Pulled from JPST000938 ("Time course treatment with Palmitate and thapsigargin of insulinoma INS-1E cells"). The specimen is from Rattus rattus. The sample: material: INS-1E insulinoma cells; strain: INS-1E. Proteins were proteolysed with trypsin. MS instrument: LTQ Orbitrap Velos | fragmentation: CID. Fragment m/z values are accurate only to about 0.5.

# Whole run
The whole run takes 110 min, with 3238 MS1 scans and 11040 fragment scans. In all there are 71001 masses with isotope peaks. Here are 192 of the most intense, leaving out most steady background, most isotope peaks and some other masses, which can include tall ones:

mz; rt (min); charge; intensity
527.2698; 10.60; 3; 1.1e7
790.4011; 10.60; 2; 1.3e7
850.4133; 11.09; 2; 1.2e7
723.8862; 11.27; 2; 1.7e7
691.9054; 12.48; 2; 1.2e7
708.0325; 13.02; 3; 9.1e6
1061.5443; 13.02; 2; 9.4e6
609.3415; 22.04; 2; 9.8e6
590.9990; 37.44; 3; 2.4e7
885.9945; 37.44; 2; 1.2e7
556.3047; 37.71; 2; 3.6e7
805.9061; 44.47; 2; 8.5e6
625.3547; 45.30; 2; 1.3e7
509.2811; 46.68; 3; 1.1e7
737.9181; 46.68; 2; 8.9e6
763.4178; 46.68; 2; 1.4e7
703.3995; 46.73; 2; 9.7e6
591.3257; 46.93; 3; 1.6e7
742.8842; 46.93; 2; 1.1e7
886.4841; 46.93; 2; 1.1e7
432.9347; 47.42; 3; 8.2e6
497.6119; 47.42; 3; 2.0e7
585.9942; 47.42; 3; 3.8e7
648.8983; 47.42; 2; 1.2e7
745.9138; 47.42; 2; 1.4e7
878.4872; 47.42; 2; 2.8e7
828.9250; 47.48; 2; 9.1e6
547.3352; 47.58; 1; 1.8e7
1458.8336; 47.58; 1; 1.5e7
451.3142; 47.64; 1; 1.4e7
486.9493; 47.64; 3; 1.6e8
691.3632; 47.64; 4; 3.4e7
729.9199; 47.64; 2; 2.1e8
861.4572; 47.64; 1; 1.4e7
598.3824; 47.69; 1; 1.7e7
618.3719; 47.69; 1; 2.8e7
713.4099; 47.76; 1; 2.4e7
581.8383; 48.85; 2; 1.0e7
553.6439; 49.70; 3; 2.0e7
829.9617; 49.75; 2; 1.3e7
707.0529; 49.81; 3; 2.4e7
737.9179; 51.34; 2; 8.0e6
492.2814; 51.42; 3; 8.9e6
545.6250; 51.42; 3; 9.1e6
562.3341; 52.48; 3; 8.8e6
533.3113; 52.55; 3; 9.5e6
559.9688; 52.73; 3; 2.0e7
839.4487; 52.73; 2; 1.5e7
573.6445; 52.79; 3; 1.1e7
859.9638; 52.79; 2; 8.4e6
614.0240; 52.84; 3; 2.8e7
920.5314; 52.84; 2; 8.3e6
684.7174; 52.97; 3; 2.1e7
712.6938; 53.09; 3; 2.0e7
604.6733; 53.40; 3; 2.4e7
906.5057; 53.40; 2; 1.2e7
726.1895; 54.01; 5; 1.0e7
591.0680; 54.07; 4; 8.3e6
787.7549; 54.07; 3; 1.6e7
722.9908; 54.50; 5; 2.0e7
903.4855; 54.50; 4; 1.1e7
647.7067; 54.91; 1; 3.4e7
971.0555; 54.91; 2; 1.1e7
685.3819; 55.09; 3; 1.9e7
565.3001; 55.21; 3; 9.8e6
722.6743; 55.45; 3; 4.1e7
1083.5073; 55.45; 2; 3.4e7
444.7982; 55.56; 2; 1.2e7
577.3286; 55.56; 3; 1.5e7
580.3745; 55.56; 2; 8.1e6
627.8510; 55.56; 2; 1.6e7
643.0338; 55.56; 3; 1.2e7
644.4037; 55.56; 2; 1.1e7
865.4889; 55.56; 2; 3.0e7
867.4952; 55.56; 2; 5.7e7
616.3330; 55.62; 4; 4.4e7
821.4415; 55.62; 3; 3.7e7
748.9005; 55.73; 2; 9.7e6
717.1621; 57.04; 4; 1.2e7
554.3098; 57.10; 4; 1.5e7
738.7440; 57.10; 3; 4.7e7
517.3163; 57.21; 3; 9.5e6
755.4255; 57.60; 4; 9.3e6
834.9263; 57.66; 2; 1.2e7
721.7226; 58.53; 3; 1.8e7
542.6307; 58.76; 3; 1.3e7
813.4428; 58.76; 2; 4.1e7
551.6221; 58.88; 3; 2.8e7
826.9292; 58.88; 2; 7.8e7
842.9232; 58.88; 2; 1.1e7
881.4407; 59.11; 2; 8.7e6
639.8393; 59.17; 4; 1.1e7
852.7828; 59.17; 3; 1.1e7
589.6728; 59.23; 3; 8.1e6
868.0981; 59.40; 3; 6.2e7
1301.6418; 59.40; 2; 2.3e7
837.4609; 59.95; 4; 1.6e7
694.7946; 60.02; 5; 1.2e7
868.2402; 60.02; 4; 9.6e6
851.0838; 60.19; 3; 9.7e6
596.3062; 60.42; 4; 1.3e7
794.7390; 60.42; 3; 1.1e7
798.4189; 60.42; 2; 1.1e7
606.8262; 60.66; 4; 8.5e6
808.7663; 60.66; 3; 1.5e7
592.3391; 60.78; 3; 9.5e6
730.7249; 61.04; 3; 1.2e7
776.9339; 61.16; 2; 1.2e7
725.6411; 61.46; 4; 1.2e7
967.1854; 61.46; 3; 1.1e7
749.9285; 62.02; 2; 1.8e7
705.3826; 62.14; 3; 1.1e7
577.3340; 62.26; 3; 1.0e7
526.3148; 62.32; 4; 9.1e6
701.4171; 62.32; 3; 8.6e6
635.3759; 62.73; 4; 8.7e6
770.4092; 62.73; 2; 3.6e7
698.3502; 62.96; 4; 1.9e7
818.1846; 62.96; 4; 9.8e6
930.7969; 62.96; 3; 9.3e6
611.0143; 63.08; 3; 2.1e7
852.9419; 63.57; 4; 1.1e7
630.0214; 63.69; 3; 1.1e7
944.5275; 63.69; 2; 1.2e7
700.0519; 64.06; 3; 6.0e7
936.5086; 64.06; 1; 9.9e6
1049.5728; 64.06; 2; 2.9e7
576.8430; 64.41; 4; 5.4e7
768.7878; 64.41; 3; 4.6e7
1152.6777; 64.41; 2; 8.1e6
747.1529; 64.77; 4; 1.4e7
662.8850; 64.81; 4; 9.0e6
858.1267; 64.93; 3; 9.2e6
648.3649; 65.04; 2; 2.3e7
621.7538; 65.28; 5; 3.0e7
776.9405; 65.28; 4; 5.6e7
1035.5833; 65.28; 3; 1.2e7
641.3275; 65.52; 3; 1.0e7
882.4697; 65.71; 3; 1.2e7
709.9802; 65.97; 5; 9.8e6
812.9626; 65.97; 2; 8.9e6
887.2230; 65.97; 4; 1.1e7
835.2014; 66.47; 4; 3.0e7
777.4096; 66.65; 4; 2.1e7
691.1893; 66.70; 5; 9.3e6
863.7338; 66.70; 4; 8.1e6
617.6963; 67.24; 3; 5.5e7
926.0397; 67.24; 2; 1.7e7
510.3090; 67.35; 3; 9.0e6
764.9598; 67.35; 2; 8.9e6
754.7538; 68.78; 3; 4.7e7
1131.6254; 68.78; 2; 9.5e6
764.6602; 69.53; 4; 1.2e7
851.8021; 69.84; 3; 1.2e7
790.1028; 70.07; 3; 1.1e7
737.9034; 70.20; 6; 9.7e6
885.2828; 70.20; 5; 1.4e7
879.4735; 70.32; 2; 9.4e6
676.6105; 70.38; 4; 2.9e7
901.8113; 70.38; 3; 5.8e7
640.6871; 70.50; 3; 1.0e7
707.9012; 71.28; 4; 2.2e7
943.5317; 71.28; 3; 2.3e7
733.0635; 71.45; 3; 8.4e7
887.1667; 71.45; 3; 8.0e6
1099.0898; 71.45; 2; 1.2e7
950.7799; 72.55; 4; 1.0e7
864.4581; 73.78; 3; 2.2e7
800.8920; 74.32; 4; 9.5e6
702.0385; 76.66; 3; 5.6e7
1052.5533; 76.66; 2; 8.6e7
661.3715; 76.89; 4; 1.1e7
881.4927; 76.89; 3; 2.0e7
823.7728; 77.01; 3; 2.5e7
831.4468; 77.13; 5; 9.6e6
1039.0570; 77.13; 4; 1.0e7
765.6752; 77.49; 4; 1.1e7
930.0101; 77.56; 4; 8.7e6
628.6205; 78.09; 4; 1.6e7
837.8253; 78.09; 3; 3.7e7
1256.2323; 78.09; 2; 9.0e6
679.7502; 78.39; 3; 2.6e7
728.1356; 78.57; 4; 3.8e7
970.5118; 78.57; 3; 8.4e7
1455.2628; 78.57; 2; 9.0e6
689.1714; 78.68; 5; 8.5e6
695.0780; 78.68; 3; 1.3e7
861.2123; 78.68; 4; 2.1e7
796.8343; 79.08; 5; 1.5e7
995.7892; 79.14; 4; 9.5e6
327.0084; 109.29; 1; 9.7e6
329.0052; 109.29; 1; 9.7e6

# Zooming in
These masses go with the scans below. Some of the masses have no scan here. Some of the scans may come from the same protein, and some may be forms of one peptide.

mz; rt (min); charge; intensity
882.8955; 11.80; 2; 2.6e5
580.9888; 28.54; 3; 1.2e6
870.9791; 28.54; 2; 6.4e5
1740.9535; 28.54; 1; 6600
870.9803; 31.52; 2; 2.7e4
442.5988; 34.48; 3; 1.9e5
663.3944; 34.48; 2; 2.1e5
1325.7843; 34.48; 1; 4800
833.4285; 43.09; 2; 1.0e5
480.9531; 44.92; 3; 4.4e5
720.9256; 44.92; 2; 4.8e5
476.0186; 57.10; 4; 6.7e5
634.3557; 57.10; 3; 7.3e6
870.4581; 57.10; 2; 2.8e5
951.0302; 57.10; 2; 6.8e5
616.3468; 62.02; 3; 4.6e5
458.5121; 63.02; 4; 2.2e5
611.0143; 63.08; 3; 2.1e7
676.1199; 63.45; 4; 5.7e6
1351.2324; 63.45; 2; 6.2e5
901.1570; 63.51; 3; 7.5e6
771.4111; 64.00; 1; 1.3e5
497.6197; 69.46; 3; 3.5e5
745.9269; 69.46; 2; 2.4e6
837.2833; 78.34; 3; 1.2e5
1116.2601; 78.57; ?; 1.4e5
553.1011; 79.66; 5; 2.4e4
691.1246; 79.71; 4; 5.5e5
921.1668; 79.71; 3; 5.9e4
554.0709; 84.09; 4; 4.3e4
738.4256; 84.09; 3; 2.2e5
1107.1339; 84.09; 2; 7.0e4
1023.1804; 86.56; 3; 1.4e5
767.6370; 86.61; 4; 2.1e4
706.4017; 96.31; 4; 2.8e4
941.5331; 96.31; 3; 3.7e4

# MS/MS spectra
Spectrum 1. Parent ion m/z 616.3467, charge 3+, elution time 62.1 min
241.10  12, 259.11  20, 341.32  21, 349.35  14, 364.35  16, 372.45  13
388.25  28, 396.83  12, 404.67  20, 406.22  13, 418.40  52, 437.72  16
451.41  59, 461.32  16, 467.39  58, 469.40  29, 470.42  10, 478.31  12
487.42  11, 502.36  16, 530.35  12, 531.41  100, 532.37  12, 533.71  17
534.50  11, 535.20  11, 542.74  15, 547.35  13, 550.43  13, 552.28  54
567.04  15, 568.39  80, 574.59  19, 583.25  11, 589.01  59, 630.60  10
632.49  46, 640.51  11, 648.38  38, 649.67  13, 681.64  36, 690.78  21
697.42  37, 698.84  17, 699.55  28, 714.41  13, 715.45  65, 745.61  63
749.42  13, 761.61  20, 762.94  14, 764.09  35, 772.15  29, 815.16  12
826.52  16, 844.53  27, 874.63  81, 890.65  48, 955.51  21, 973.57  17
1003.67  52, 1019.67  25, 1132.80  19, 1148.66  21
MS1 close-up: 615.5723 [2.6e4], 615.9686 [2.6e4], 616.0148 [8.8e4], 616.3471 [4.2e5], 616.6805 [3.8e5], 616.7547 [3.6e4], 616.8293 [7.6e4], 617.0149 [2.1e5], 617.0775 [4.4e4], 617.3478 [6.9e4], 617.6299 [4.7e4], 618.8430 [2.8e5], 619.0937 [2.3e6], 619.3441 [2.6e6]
Shortlist: {"(itraq8)-LITLEEEM(diox)TK(itraq8)": "90%"}
Peak annotations: b1 at 418.40, y1 at 451.41, y5^2 at 487.42, b6^2 at 502.36, b2 at 531.41, b2 13C at 532.37, b7^2 at 567.04, b3 at 632.49, b8^2 at 648.38, y3-H2O at 697.42, b9^2 at 698.84, y3 at 715.45, b4 at 745.61, y4-H2O at 826.52, y4 at 844.53, b5 at 874.63, y5-H2O at 955.51, y5 at 973.57, b6 at 1003.67, b7 at 1132.80

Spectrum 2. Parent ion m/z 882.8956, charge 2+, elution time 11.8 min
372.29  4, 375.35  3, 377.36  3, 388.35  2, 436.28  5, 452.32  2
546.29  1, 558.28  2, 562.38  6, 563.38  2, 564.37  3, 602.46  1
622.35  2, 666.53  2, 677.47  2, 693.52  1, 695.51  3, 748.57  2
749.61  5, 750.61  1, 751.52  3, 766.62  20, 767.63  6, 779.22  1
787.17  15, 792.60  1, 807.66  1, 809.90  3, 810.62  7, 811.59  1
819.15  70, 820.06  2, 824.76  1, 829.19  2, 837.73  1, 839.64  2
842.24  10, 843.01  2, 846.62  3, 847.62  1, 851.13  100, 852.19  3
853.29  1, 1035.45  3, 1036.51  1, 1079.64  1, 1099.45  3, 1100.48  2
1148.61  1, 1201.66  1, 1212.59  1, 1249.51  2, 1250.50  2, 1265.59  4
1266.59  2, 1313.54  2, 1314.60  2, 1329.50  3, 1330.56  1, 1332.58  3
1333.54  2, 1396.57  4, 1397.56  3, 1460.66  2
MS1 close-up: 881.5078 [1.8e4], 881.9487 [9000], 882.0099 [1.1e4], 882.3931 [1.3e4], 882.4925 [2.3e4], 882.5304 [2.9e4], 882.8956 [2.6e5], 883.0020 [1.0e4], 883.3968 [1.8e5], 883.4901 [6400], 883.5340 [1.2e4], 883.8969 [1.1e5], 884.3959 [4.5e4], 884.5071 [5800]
Shortlist: {"(itraq8)-M(ox)TISNMEADM(diox)NR": "30%"}
Peak annotations: y9 at 1099.45, y9 13C at 1100.48

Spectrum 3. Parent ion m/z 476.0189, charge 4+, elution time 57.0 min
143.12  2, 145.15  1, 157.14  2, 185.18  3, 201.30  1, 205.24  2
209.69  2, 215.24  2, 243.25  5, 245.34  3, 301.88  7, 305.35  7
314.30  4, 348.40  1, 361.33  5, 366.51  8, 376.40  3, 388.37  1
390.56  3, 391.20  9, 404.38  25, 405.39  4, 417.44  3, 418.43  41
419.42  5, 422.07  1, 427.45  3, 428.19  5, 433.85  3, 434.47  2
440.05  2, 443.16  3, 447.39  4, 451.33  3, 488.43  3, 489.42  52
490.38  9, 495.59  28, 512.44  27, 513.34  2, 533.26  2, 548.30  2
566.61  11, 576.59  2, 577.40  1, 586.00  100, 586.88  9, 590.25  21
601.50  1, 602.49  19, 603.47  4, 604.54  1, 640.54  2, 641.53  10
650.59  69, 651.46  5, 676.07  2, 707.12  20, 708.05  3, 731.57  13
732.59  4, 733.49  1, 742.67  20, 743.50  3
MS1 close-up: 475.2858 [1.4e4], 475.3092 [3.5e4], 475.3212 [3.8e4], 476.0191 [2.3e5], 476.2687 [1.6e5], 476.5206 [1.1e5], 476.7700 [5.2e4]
Shortlist: {"(itraq8)-IALEFDK(itraq8)DRAD": "99%"}
Peak annotations: y3 at 361.33, y7^3 at 391.20, b1 at 418.43, b1 13C at 419.42, b5^2 at 440.05, b2 at 489.42, b2 13C at 490.38, y10^3 at 495.59, y6^2 at 512.44, b9^3 at 566.61, y7^2 at 586.00, b10^3 at 590.25, b3 at 602.49, b3 13C at 603.47, y8-H2O^2 at 641.53, y8^2 at 650.59, y9^2 at 707.12, b4 at 731.57, b4 13C at 732.59, y10^2 at 742.67

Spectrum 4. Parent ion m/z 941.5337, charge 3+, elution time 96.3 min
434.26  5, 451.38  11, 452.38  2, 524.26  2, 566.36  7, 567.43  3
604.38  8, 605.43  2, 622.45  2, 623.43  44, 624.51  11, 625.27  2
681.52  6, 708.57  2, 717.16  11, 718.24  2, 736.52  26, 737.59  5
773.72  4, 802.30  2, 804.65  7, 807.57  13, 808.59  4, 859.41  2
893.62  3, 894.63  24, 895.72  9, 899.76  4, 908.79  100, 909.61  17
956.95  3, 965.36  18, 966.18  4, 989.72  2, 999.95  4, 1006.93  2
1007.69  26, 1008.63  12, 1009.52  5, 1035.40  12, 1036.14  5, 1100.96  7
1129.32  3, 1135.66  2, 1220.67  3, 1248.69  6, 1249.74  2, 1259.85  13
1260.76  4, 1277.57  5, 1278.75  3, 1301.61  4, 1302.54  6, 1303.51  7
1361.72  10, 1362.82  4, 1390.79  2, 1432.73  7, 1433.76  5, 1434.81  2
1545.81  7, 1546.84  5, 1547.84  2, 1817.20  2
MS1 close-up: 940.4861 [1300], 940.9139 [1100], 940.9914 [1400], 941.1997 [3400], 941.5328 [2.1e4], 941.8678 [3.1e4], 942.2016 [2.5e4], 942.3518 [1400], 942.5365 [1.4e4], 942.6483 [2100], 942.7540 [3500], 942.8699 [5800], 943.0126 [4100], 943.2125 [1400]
Shortlist: {"(itraq8)-EGISINC(cam)GLLALGNVISALGDK(itraq8)": "99%"}
Peak annotations: y1 at 451.38, y1 13C at 452.38, y2 at 566.36, y2 13C at 567.43, b3 at 604.38, y3 at 623.43, y3 13C at 624.51, b11^2 at 717.16, y4 at 736.52, y4 13C at 737.59, b12^2 at 773.72, b5 at 804.65, y5 at 807.57, y5 13C at 808.59, y6 at 894.63, y6 13C at 895.72, b15^2 at 908.79, b16^2 at 965.36, y7-H2O at 989.72, y7 at 1007.69, b18-H2O^2 at 1035.40, b20^2 at 1129.32, b8 at 1135.66, b9 at 1248.69, b9 13C at 1249.74, y10-H2O at 1259.85, b10 at 1361.72, b10 13C at 1362.82, y11 at 1390.79, b11 at 1432.73, b11 13C at 1433.76, b12 at 1545.81, b12 13C at 1546.84

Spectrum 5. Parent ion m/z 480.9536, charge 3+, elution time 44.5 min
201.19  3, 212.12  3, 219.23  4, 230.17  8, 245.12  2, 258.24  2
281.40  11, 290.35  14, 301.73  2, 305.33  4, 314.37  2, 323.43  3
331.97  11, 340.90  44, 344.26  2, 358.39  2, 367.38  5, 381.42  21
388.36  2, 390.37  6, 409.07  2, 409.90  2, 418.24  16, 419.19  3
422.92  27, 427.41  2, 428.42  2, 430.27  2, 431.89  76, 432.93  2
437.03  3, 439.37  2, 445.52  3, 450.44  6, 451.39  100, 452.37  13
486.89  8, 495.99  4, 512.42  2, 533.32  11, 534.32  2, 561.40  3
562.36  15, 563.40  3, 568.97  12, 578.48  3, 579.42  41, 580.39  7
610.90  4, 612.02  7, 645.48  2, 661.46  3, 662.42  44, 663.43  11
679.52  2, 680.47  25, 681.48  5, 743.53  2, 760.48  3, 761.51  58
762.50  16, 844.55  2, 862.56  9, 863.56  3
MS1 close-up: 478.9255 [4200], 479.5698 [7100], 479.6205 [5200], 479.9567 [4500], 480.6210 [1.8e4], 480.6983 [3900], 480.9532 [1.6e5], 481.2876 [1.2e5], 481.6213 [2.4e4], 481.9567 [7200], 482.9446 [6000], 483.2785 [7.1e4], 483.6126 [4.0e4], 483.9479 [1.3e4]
Shortlist: {"(itraq8)-IDEVTQK(itraq8)": "99%"}
Peak annotations: y2^2 at 290.35, b3^2 or y3-H2O^2 at 331.97, y3^2 at 340.90, b4^2 or y4-H2O^2 at 381.42, b1 at 418.24, b1 13C at 419.19, b5-H2O^2 at 422.92, b5^2 at 431.89, y1 at 451.39, y1 13C at 452.37, b6-H2O^2 at 486.89, y6^2 at 512.42, b2 at 533.32, b2 13C at 534.32, y2-H2O at 561.40, y2-NH3 at 562.36, y2-NH3 13C at 563.40, y2 at 579.42, y2 13C at 580.39, b3 at 662.42, y3 at 680.47, y3 13C at 681.48, b4 at 761.51, b4 13C at 762.50, b5-H2O at 844.55, b5 at 862.56, b5 13C at 863.56

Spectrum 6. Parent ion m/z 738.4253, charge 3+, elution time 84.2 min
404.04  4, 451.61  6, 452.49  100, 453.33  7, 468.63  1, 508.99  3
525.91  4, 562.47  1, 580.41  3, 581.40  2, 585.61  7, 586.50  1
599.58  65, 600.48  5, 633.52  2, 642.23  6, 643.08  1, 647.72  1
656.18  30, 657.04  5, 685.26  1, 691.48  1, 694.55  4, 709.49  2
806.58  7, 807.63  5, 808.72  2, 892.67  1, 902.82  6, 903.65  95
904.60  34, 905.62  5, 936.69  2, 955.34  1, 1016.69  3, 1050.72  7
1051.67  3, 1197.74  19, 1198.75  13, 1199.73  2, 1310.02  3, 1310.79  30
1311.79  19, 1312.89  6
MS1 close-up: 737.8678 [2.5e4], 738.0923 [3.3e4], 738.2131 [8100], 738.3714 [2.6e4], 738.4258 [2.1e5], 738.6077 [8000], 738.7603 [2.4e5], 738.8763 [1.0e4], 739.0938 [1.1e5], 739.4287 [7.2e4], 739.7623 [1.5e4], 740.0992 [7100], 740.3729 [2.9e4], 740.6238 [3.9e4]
Shortlist: {"(itraq8)-YLIIENFIPPEEK(itraq8)": "99%"}
Peak annotations: y4^2 at 404.04, y5^2 at 452.49, y6^2 at 508.99, b6^2 at 525.91, y2 at 580.41, b7^2 at 599.58, b8^2 at 656.18, b3 at 694.55, y3 at 709.49, y4 at 806.58, b4 at 807.63, b4 13C at 808.72, y5 at 903.65, y5 13C at 904.60, b5 at 936.69, y6 at 1016.69, b6 at 1050.72, b6 13C at 1051.67, b7 at 1197.74, b7 13C at 1198.75, b8 at 1310.79, b8 13C at 1311.79

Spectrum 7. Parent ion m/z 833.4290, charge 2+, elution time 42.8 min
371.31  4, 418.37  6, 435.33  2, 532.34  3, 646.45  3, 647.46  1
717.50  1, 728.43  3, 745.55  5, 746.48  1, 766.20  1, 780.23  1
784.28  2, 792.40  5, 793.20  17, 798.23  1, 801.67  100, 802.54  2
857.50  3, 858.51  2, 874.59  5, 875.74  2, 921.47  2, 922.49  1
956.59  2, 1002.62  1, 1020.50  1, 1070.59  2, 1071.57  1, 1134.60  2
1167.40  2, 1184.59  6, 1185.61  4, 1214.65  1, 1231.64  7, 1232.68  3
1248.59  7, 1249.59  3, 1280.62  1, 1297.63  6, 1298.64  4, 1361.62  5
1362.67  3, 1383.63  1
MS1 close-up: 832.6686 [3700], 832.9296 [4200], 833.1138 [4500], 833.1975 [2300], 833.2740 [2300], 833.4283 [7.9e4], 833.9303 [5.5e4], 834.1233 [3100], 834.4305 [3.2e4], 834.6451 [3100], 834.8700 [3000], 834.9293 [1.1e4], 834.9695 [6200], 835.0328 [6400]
Shortlist: {"(itraq8)-INNVEQNDM(ox)LR": "99%"}
Peak annotations: b1 at 418.37, y3 at 435.33, b3 at 646.45, b3 13C at 647.46, b4-NH3 at 728.43, b4 at 745.55, b4 13C at 746.48, y6 at 792.40, b5-NH3 at 857.50, b5-NH3 13C at 858.51, b5 at 874.59, b5 13C at 875.74, y7 at 921.47, y7 13C at 922.49, y10 at 1248.59, y10 13C at 1249.59, b9-NH3 at 1361.62, b9-NH3 13C at 1362.67

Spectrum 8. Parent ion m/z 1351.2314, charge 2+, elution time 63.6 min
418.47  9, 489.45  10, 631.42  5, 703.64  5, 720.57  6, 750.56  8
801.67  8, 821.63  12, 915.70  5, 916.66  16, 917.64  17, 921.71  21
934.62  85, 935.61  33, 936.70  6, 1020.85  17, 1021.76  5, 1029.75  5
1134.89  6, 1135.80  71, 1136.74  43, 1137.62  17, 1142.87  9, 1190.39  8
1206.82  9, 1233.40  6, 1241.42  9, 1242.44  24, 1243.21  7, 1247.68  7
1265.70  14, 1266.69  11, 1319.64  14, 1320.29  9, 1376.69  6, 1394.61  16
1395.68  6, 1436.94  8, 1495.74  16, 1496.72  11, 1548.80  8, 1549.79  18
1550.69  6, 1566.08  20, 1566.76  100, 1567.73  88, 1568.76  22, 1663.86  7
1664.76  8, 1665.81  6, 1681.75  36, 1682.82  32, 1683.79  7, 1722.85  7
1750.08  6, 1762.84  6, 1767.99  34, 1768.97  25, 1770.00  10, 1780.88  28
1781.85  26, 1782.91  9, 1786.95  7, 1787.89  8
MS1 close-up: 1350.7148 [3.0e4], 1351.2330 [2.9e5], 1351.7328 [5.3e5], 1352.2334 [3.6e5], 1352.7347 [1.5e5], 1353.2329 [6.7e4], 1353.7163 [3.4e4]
Shortlist: {"(itraq8)-LAK(itraq8)VDATEESDLAQQYGVR": "99%"}
Peak annotations: b1 at 418.47, b2 at 489.45, y6 at 750.56, y7 at 821.63, y8-H2O at 916.66, y8-NH3 at 917.64, b3 at 921.71, y8 at 934.62, y8 13C at 935.61, b4 at 1020.85, b4 13C at 1021.76, b5 at 1135.80, y18^2 at 1142.87, b6 at 1206.82, y11-H2O at 1247.68, y11 at 1265.70, y11 13C at 1266.69, y12-H2O at 1376.69, y12 at 1394.61, y12 13C at 1395.68, b8 at 1436.94, y13 at 1495.74, y13 13C at 1496.72, y14-H2O at 1548.80, y14-NH3 at 1549.79, y14-NH3 13C at 1550.69, b9 at 1566.08, y14 at 1566.76, y14 13C at 1567.73, y15-H2O at 1663.86, y15-NH3 at 1664.76, y15-NH3 13C at 1665.81, y15 at 1681.75, y15 13C at 1682.82, b11-H2O at 1750.08, y16-H2O at 1762.84, b11 at 1767.99, b11 13C at 1768.97, y16 at 1780.88, y16 13C at 1781.85

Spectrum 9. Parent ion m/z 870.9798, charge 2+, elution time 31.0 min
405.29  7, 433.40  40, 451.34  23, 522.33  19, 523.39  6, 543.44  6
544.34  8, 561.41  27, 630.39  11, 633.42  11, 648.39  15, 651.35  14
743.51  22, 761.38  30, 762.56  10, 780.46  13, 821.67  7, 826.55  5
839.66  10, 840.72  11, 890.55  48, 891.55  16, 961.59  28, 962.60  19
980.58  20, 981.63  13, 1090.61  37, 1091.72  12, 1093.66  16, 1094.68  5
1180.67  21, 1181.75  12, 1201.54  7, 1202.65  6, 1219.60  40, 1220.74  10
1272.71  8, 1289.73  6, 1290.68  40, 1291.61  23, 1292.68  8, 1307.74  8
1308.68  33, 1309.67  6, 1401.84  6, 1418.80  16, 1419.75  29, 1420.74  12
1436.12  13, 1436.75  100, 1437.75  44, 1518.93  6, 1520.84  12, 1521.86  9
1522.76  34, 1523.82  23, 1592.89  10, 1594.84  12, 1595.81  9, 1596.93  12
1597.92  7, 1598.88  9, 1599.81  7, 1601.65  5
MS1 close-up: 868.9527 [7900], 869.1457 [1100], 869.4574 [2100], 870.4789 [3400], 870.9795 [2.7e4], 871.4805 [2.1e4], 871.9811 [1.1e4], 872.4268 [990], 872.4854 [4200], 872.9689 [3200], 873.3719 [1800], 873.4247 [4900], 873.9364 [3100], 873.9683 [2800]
Shortlist: {"(itraq8)-QQSLEAEEAK(itraq8)": "99%"}
Peak annotations: a1 at 405.29, b1 or y1-H2O at 433.40, y1 at 451.34, y2 at 522.33, y2 13C at 523.39, b2-H2O at 543.44, b2-NH3 at 544.34, b2 at 561.41, b3-H2O at 630.39, y3-H2O at 633.42, b3 at 648.39, y3 at 651.35, b4-H2O at 743.51, b4 at 761.38, b4 13C at 762.56, y4 at 780.46, b5 at 890.55, b5 13C at 891.55, b6 at 961.59, b6 13C at 962.60, y6 at 980.58, y6 13C at 981.63, b7 at 1090.61, b7 13C at 1091.72, y7 at 1093.66, y7 13C at 1094.68, y8 at 1180.67, y8 13C at 1181.75, b8-H2O at 1201.54, b8 at 1219.60, b8 13C at 1220.74, b9-H2O at 1272.71, b9 at 1290.68, b9 13C at 1291.61, y9 at 1308.68, y9 13C at 1309.67

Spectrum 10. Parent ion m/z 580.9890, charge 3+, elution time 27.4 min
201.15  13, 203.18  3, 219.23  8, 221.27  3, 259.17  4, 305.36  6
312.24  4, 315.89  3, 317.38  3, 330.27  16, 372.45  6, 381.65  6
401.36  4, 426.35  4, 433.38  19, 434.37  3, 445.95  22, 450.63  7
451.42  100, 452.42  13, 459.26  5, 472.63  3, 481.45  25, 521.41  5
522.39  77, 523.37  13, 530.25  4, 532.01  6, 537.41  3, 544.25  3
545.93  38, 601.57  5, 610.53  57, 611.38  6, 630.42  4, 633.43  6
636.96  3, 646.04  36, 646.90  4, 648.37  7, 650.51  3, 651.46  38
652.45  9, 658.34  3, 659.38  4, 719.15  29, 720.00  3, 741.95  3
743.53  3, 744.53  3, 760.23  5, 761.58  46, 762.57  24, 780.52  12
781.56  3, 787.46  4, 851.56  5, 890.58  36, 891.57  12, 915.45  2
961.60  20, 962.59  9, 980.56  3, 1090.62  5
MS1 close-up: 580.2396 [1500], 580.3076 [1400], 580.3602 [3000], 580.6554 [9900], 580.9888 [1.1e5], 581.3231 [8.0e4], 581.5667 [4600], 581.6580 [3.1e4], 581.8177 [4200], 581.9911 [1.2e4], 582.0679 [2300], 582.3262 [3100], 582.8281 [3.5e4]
Same neutral mass as scan 9, at another charge, but 4 min earlier. Shared peaks include scan 9's b5, b6, b7, y1, y2, y3, y4 and y6.
Shortlist: {"(itraq8)-QQSLEAEEAK(itraq8)": "99%"}
Peak annotations: y5^2 at 426.35, b1 at 433.38, b5^2 at 445.95, y1 at 451.42, y1 13C at 452.42, b6^2 at 481.45, y2 at 522.39, y2 13C at 523.37, b7^2 at 545.93, b8^2 at 610.53, b3-H2O at 630.42, y3-H2O at 633.43, b9^2 at 646.04, b3 at 648.37, y3 at 651.46, y3 13C at 652.45, b4-H2O at 743.53, b4 at 761.58, b4 13C at 762.57, y4 at 780.52, y4 13C at 781.56, y5 at 851.56, b5 at 890.58, b5 13C at 891.57, b6 at 961.60, b6 13C at 962.59, y6 at 980.56, b7 at 1090.62

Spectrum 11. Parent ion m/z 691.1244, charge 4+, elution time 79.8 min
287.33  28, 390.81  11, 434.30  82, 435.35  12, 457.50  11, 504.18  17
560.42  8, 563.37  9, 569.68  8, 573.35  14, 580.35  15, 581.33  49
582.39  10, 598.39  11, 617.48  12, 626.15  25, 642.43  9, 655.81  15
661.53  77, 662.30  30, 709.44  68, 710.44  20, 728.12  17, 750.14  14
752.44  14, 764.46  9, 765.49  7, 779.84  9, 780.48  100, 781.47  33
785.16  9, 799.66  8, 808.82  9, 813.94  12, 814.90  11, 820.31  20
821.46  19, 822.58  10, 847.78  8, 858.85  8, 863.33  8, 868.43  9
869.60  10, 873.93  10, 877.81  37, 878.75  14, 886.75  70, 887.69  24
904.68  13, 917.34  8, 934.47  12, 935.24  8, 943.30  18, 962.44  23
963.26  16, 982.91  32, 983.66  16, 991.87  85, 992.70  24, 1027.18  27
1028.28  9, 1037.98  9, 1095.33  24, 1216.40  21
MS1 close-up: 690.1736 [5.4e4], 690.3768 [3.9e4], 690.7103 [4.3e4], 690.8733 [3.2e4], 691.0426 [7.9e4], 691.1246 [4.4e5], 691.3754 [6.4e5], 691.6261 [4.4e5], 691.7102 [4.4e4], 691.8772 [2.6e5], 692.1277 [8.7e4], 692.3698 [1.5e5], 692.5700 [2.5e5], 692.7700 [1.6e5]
Shortlist: {"(itraq8)-EFQAPIGSEEGLRLLEDLERR": "99%"}
Peak annotations: y4^2 at 287.33, b1 at 434.30, b1 13C at 435.35, b2-H2O at 563.37, y4 at 573.35, b2 at 581.33, b2 13C at 582.39, y17^3 at 661.53, b3 at 709.44, b3 13C at 710.44, y19^3 at 728.12, y12^2 at 750.14, a4 at 752.44, b4 at 780.48, b4 13C at 781.47, y15^2 at 886.75, y16^2 at 943.30, y17^2 at 991.87, y18^2 at 1027.18, b17^2 at 1095.33, b19^2 at 1216.40

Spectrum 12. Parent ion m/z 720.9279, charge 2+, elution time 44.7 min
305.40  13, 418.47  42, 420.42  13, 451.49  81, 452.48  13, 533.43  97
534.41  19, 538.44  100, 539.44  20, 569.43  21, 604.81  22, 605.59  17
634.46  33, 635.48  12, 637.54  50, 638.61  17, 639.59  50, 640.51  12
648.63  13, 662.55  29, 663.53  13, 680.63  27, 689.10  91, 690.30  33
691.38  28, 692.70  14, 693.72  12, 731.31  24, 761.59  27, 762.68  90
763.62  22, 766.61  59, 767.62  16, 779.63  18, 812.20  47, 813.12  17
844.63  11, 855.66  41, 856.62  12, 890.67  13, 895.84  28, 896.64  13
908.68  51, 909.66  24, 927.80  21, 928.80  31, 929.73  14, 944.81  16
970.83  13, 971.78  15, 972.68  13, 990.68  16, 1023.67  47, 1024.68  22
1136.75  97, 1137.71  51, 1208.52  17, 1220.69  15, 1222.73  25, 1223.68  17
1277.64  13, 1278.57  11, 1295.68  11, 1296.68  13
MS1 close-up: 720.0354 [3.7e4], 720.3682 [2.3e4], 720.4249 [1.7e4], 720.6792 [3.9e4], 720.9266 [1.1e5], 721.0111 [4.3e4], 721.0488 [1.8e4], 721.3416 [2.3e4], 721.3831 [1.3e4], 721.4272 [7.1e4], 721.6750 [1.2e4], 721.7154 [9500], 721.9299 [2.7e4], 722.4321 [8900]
Same neutral mass as scan 5, in a different charge state and at about the same time. Shared peaks include scan 5's b1, b2, b3, b4, y1 and y3.
Shortlist: {"(itraq8)-IDEVTQK(itraq8)": "90%"}
Peak annotations: b1 at 418.47, y1 at 451.49, y1 13C at 452.48, b2 at 533.43, b2 13C at 534.41, a3 at 634.46, b3 at 662.55, y3 at 680.63, b4 at 761.59, y4 at 779.63, b5-H2O at 844.63, y5-H2O at 890.67, y5 at 908.68, y5 13C at 909.66, b6 at 990.68, y6 at 1023.67, y6 13C at 1024.68

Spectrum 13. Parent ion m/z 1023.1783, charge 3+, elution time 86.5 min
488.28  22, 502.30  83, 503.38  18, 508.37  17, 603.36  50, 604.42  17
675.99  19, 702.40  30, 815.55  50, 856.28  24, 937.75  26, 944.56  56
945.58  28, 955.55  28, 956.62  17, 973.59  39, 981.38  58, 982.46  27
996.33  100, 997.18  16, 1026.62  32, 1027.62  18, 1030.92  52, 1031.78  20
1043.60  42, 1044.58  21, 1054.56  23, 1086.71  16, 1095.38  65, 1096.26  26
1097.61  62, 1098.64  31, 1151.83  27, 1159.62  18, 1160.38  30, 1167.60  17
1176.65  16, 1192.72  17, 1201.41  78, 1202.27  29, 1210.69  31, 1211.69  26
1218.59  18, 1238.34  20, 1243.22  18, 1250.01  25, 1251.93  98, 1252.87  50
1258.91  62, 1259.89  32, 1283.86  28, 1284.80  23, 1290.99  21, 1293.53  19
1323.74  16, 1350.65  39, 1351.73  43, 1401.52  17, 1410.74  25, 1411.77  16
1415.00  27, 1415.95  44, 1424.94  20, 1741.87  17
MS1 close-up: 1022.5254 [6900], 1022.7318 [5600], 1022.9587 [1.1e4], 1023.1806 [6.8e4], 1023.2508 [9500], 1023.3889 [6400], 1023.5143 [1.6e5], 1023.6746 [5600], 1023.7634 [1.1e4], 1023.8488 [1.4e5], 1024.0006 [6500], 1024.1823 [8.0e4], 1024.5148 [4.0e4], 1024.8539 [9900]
Shortlist: {"(ac)-AAFRDM(ox)EEVSYGLLSLLAANRAEAQQR": "90%"}
Peak annotations: b4 at 488.28, y4 at 502.30, y4 13C at 503.38, b5 at 603.36, b5 13C at 604.42, y6 at 702.40, y16^2 or b23^3 at 856.28, y17^2 at 937.75, y8-NH3 at 955.55, y8-NH3 13C at 956.62, y18^2 at 981.38, y19^2 at 1030.92, y9 at 1043.60, y9 13C at 1044.58, y20^2 at 1095.38, y21^2 at 1159.62, b10-H2O at 1176.65, b23^2 at 1283.86, y23^2 at 1290.99, y12-NH3 at 1323.74, y13-NH3 at 1410.74, y13-NH3 13C at 1411.77

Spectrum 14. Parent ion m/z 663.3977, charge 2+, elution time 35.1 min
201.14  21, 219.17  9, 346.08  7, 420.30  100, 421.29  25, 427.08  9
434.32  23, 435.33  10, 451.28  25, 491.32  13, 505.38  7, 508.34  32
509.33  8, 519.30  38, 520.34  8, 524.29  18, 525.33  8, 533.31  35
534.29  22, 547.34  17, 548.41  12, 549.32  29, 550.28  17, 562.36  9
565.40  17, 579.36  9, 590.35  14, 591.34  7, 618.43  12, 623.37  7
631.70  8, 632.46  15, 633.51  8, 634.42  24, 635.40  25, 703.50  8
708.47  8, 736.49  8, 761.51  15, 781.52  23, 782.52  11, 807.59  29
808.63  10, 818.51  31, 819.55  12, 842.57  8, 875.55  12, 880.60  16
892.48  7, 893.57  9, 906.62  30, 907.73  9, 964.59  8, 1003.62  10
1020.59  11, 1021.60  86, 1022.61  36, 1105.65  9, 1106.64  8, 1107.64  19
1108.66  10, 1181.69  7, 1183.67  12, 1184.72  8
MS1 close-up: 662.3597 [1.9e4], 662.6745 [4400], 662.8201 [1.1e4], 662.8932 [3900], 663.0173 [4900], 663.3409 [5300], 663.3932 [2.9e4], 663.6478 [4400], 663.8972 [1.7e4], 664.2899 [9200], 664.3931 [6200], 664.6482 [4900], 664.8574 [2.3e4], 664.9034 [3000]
Shortlist: {"(itraq8)-GEVLDGK(itraq8)": "85%"}
Peak annotations: y1-NH3 at 434.32, y1 at 451.28, b2 at 491.32, y2 at 508.34, y2 13C at 509.33, a3 at 562.36, b3 at 590.35, y3 at 623.37, b4 at 703.50, y4 at 736.49, b5 at 818.51, b5 13C at 819.55, b6 at 875.55, y6 at 964.59

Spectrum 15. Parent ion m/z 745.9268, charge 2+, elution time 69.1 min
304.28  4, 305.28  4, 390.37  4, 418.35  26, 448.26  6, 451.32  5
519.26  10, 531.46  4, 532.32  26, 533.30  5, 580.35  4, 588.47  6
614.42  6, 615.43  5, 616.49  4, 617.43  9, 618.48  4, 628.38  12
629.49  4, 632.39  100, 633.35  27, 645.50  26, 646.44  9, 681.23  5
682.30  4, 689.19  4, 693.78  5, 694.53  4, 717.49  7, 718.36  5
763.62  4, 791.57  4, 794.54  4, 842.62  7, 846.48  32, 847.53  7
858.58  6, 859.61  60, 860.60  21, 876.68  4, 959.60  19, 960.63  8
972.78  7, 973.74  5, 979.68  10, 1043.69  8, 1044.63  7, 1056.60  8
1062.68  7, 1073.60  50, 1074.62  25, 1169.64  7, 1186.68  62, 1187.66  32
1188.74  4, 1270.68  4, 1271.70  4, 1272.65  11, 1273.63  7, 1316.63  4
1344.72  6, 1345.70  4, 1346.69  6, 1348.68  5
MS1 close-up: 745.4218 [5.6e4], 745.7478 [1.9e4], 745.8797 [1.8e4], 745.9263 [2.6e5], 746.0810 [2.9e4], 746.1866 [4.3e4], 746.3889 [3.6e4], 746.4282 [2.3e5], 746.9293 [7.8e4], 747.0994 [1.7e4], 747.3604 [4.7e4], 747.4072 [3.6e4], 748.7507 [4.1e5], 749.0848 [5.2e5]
Shortlist: {"(itraq8)-LNLVDLAGSER": "85%", "(itraq8)-INLVDLAGSER": "10%"}
Peak annotations under the best match: y2 at 304.28, a1 at 390.37, b1 at 418.35, y4 at 448.26, y5 at 519.26, b2 at 532.32, b2 13C at 533.30, y6-H2O at 614.42, a3 at 617.43, b3-NH3 at 628.38, b3-NH3 13C at 629.49, y6 at 632.39, y6 13C at 633.35, b3 at 645.50, b3 13C at 646.44, b5-NH3 at 842.62, y8 at 846.48, y8 13C at 847.53, b5 at 859.61, b5 13C at 860.60, y9 at 959.60, y9 13C at 960.63, b6 at 972.78, b6 13C at 973.74, b7 at 1043.69, b7 13C at 1044.63, y10-NH3 at 1056.60, y10 at 1073.60, y10 13C at 1074.62, b9-H2O at 1169.64

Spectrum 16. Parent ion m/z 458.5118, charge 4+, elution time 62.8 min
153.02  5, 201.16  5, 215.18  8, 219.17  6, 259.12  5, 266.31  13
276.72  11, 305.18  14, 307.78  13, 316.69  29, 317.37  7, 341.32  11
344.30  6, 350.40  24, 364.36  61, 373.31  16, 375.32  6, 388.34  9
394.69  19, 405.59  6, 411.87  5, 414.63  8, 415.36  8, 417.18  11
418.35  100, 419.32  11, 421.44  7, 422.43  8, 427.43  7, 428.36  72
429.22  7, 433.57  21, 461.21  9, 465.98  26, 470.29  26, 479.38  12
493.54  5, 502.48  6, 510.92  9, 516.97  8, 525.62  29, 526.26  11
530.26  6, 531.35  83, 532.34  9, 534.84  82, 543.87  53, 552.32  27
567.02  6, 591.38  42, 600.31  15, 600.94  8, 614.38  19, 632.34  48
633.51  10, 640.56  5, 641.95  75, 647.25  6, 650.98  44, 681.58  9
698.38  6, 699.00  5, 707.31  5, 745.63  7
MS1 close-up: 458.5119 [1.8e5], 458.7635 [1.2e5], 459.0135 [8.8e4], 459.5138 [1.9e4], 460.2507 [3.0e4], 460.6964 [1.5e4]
Against scan 1, the neutral mass is about 16.00 Da lighter. Recurring here: scan 1's b1, b2, b3, b4, b6^2 and b7^2. Shifted by that mass, divided by the ion's charge: scan 1's y5^2 to 479.38.
Shortlist: {"(itraq8)-LITLEEEM(ox)TK(itraq8)": "99%"}
Peak annotations: y2^2 at 276.72, y3^2 at 350.40, b1 at 418.35, b1 13C at 419.32, y5^2 at 479.38, b6^2 at 502.48, b2 at 531.35, b2 13C at 532.34, y6^2 at 543.87, y2 at 552.32, b7^2 at 567.02, y7^2 at 600.31, b3-H2O at 614.38, b3 at 632.34, b3 13C at 633.51, y8^2 at 650.98, y9^2 at 707.31, b4 at 745.63

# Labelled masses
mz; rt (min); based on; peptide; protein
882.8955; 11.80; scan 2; (itraq8)-M(ox)TISNMEADM(diox)NR (only a guess); Kif21a, if the peptide is right
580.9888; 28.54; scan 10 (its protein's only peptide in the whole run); (itraq8)-QQSLEAEEAK(itraq8); Dbn1 (rests on one peptide)
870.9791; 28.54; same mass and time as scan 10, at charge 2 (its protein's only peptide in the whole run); (itraq8)-QQSLEAEEAK(itraq8); Dbn1 (rests on one peptide)
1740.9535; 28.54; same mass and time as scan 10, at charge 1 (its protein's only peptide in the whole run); (itraq8)-QQSLEAEEAK(itraq8); Dbn1 (rests on one peptide)
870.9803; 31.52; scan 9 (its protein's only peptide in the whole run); (itraq8)-QQSLEAEEAK(itraq8); Dbn1 (rests on one peptide)
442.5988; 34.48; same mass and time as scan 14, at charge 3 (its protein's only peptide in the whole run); (itraq8)-GEVLDGK(itraq8); Rundc3a (rests on one peptide)
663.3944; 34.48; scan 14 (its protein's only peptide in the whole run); (itraq8)-GEVLDGK(itraq8); Rundc3a (rests on one peptide)
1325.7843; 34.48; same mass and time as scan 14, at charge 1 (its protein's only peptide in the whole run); (itraq8)-GEVLDGK(itraq8); Rundc3a (rests on one peptide)
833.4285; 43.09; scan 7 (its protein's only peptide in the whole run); (itraq8)-INNVEQNDM(ox)LR; Slc9a7 (rests on one peptide)
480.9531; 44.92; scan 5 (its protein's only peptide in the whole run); (itraq8)-IDEVTQK(itraq8); Haus7 (rests on one peptide)
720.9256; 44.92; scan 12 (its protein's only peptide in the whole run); (itraq8)-IDEVTQK(itraq8); Haus7 (rests on one peptide)
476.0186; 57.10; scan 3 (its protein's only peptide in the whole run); (itraq8)-IALEFDK(itraq8)DRAD; Lactb (rests on one peptide)
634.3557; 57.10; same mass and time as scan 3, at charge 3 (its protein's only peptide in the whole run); (itraq8)-IALEFDK(itraq8)DRAD; Lactb (rests on one peptide)
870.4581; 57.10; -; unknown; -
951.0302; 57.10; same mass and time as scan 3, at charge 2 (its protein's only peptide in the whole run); (itraq8)-IALEFDK(itraq8)DRAD; Lactb (rests on one peptide)
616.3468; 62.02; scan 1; (itraq8)-LITLEEEM(diox)TK(itraq8); P4hb
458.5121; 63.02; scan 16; (itraq8)-LITLEEEM(ox)TK(itraq8); P4hb
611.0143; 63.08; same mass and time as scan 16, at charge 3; (itraq8)-LITLEEEM(ox)TK(itraq8); P4hb
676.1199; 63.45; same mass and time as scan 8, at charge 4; (itraq8)-LAK(itraq8)VDATEESDLAQQYGVR; P4hb
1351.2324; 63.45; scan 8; (itraq8)-LAK(itraq8)VDATEESDLAQQYGVR; P4hb
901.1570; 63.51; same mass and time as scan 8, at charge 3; (itraq8)-LAK(itraq8)VDATEESDLAQQYGVR; P4hb
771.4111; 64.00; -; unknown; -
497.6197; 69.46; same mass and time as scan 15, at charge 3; (itraq8)-LNLVDLAGSER; Kif3c (or a close relative)
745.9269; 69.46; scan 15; (itraq8)-LNLVDLAGSER; Kif3c (or a close relative)
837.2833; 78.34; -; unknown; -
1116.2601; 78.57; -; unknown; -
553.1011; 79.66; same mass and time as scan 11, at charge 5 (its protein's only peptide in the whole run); (itraq8)-EFQAPIGSEEGLRLLEDLERR; Exd2 (rests on one peptide)
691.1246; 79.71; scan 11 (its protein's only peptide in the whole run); (itraq8)-EFQAPIGSEEGLRLLEDLERR; Exd2 (rests on one peptide)
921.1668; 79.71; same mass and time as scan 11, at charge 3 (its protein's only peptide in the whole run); (itraq8)-EFQAPIGSEEGLRLLEDLERR; Exd2 (rests on one peptide)
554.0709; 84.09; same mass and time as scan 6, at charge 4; (itraq8)-YLIIENFIPPEEK(itraq8); Kif3c
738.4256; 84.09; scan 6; (itraq8)-YLIIENFIPPEEK(itraq8); Kif3c
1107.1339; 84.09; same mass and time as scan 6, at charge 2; (itraq8)-YLIIENFIPPEEK(itraq8); Kif3c
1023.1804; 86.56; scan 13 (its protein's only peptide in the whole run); (ac)-AAFRDM(ox)EEVSYGLLSLLAANRAEAQQR; Spc24 (rests on one peptide)
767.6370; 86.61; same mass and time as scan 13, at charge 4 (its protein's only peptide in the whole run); (ac)-AAFRDM(ox)EEVSYGLLSLLAANRAEAQQR; Spc24 (rests on one peptide)
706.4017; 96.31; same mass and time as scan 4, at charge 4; (itraq8)-EGISINC(cam)GLLALGNVISALGDK(itraq8); Kif21a
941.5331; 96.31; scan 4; (itraq8)-EGISINC(cam)GLLALGNVISALGDK(itraq8); Kif21a

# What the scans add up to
- Scans 1, 8 and 16: 2 peptides of Protein disulfide-isomerase (P4hb, P04785, Rattus norvegicus). These scans cover residues 81-99 and 319-328 of its 509 residues.
- Scans 6 and 15: 2 peptides of Kinesin-like protein KIF3C (Kif3c, O55165, Rattus norvegicus). These scans cover residues 242-252 and 633-645 of its 796 residues. 1 of the peptides could also come from a close relative.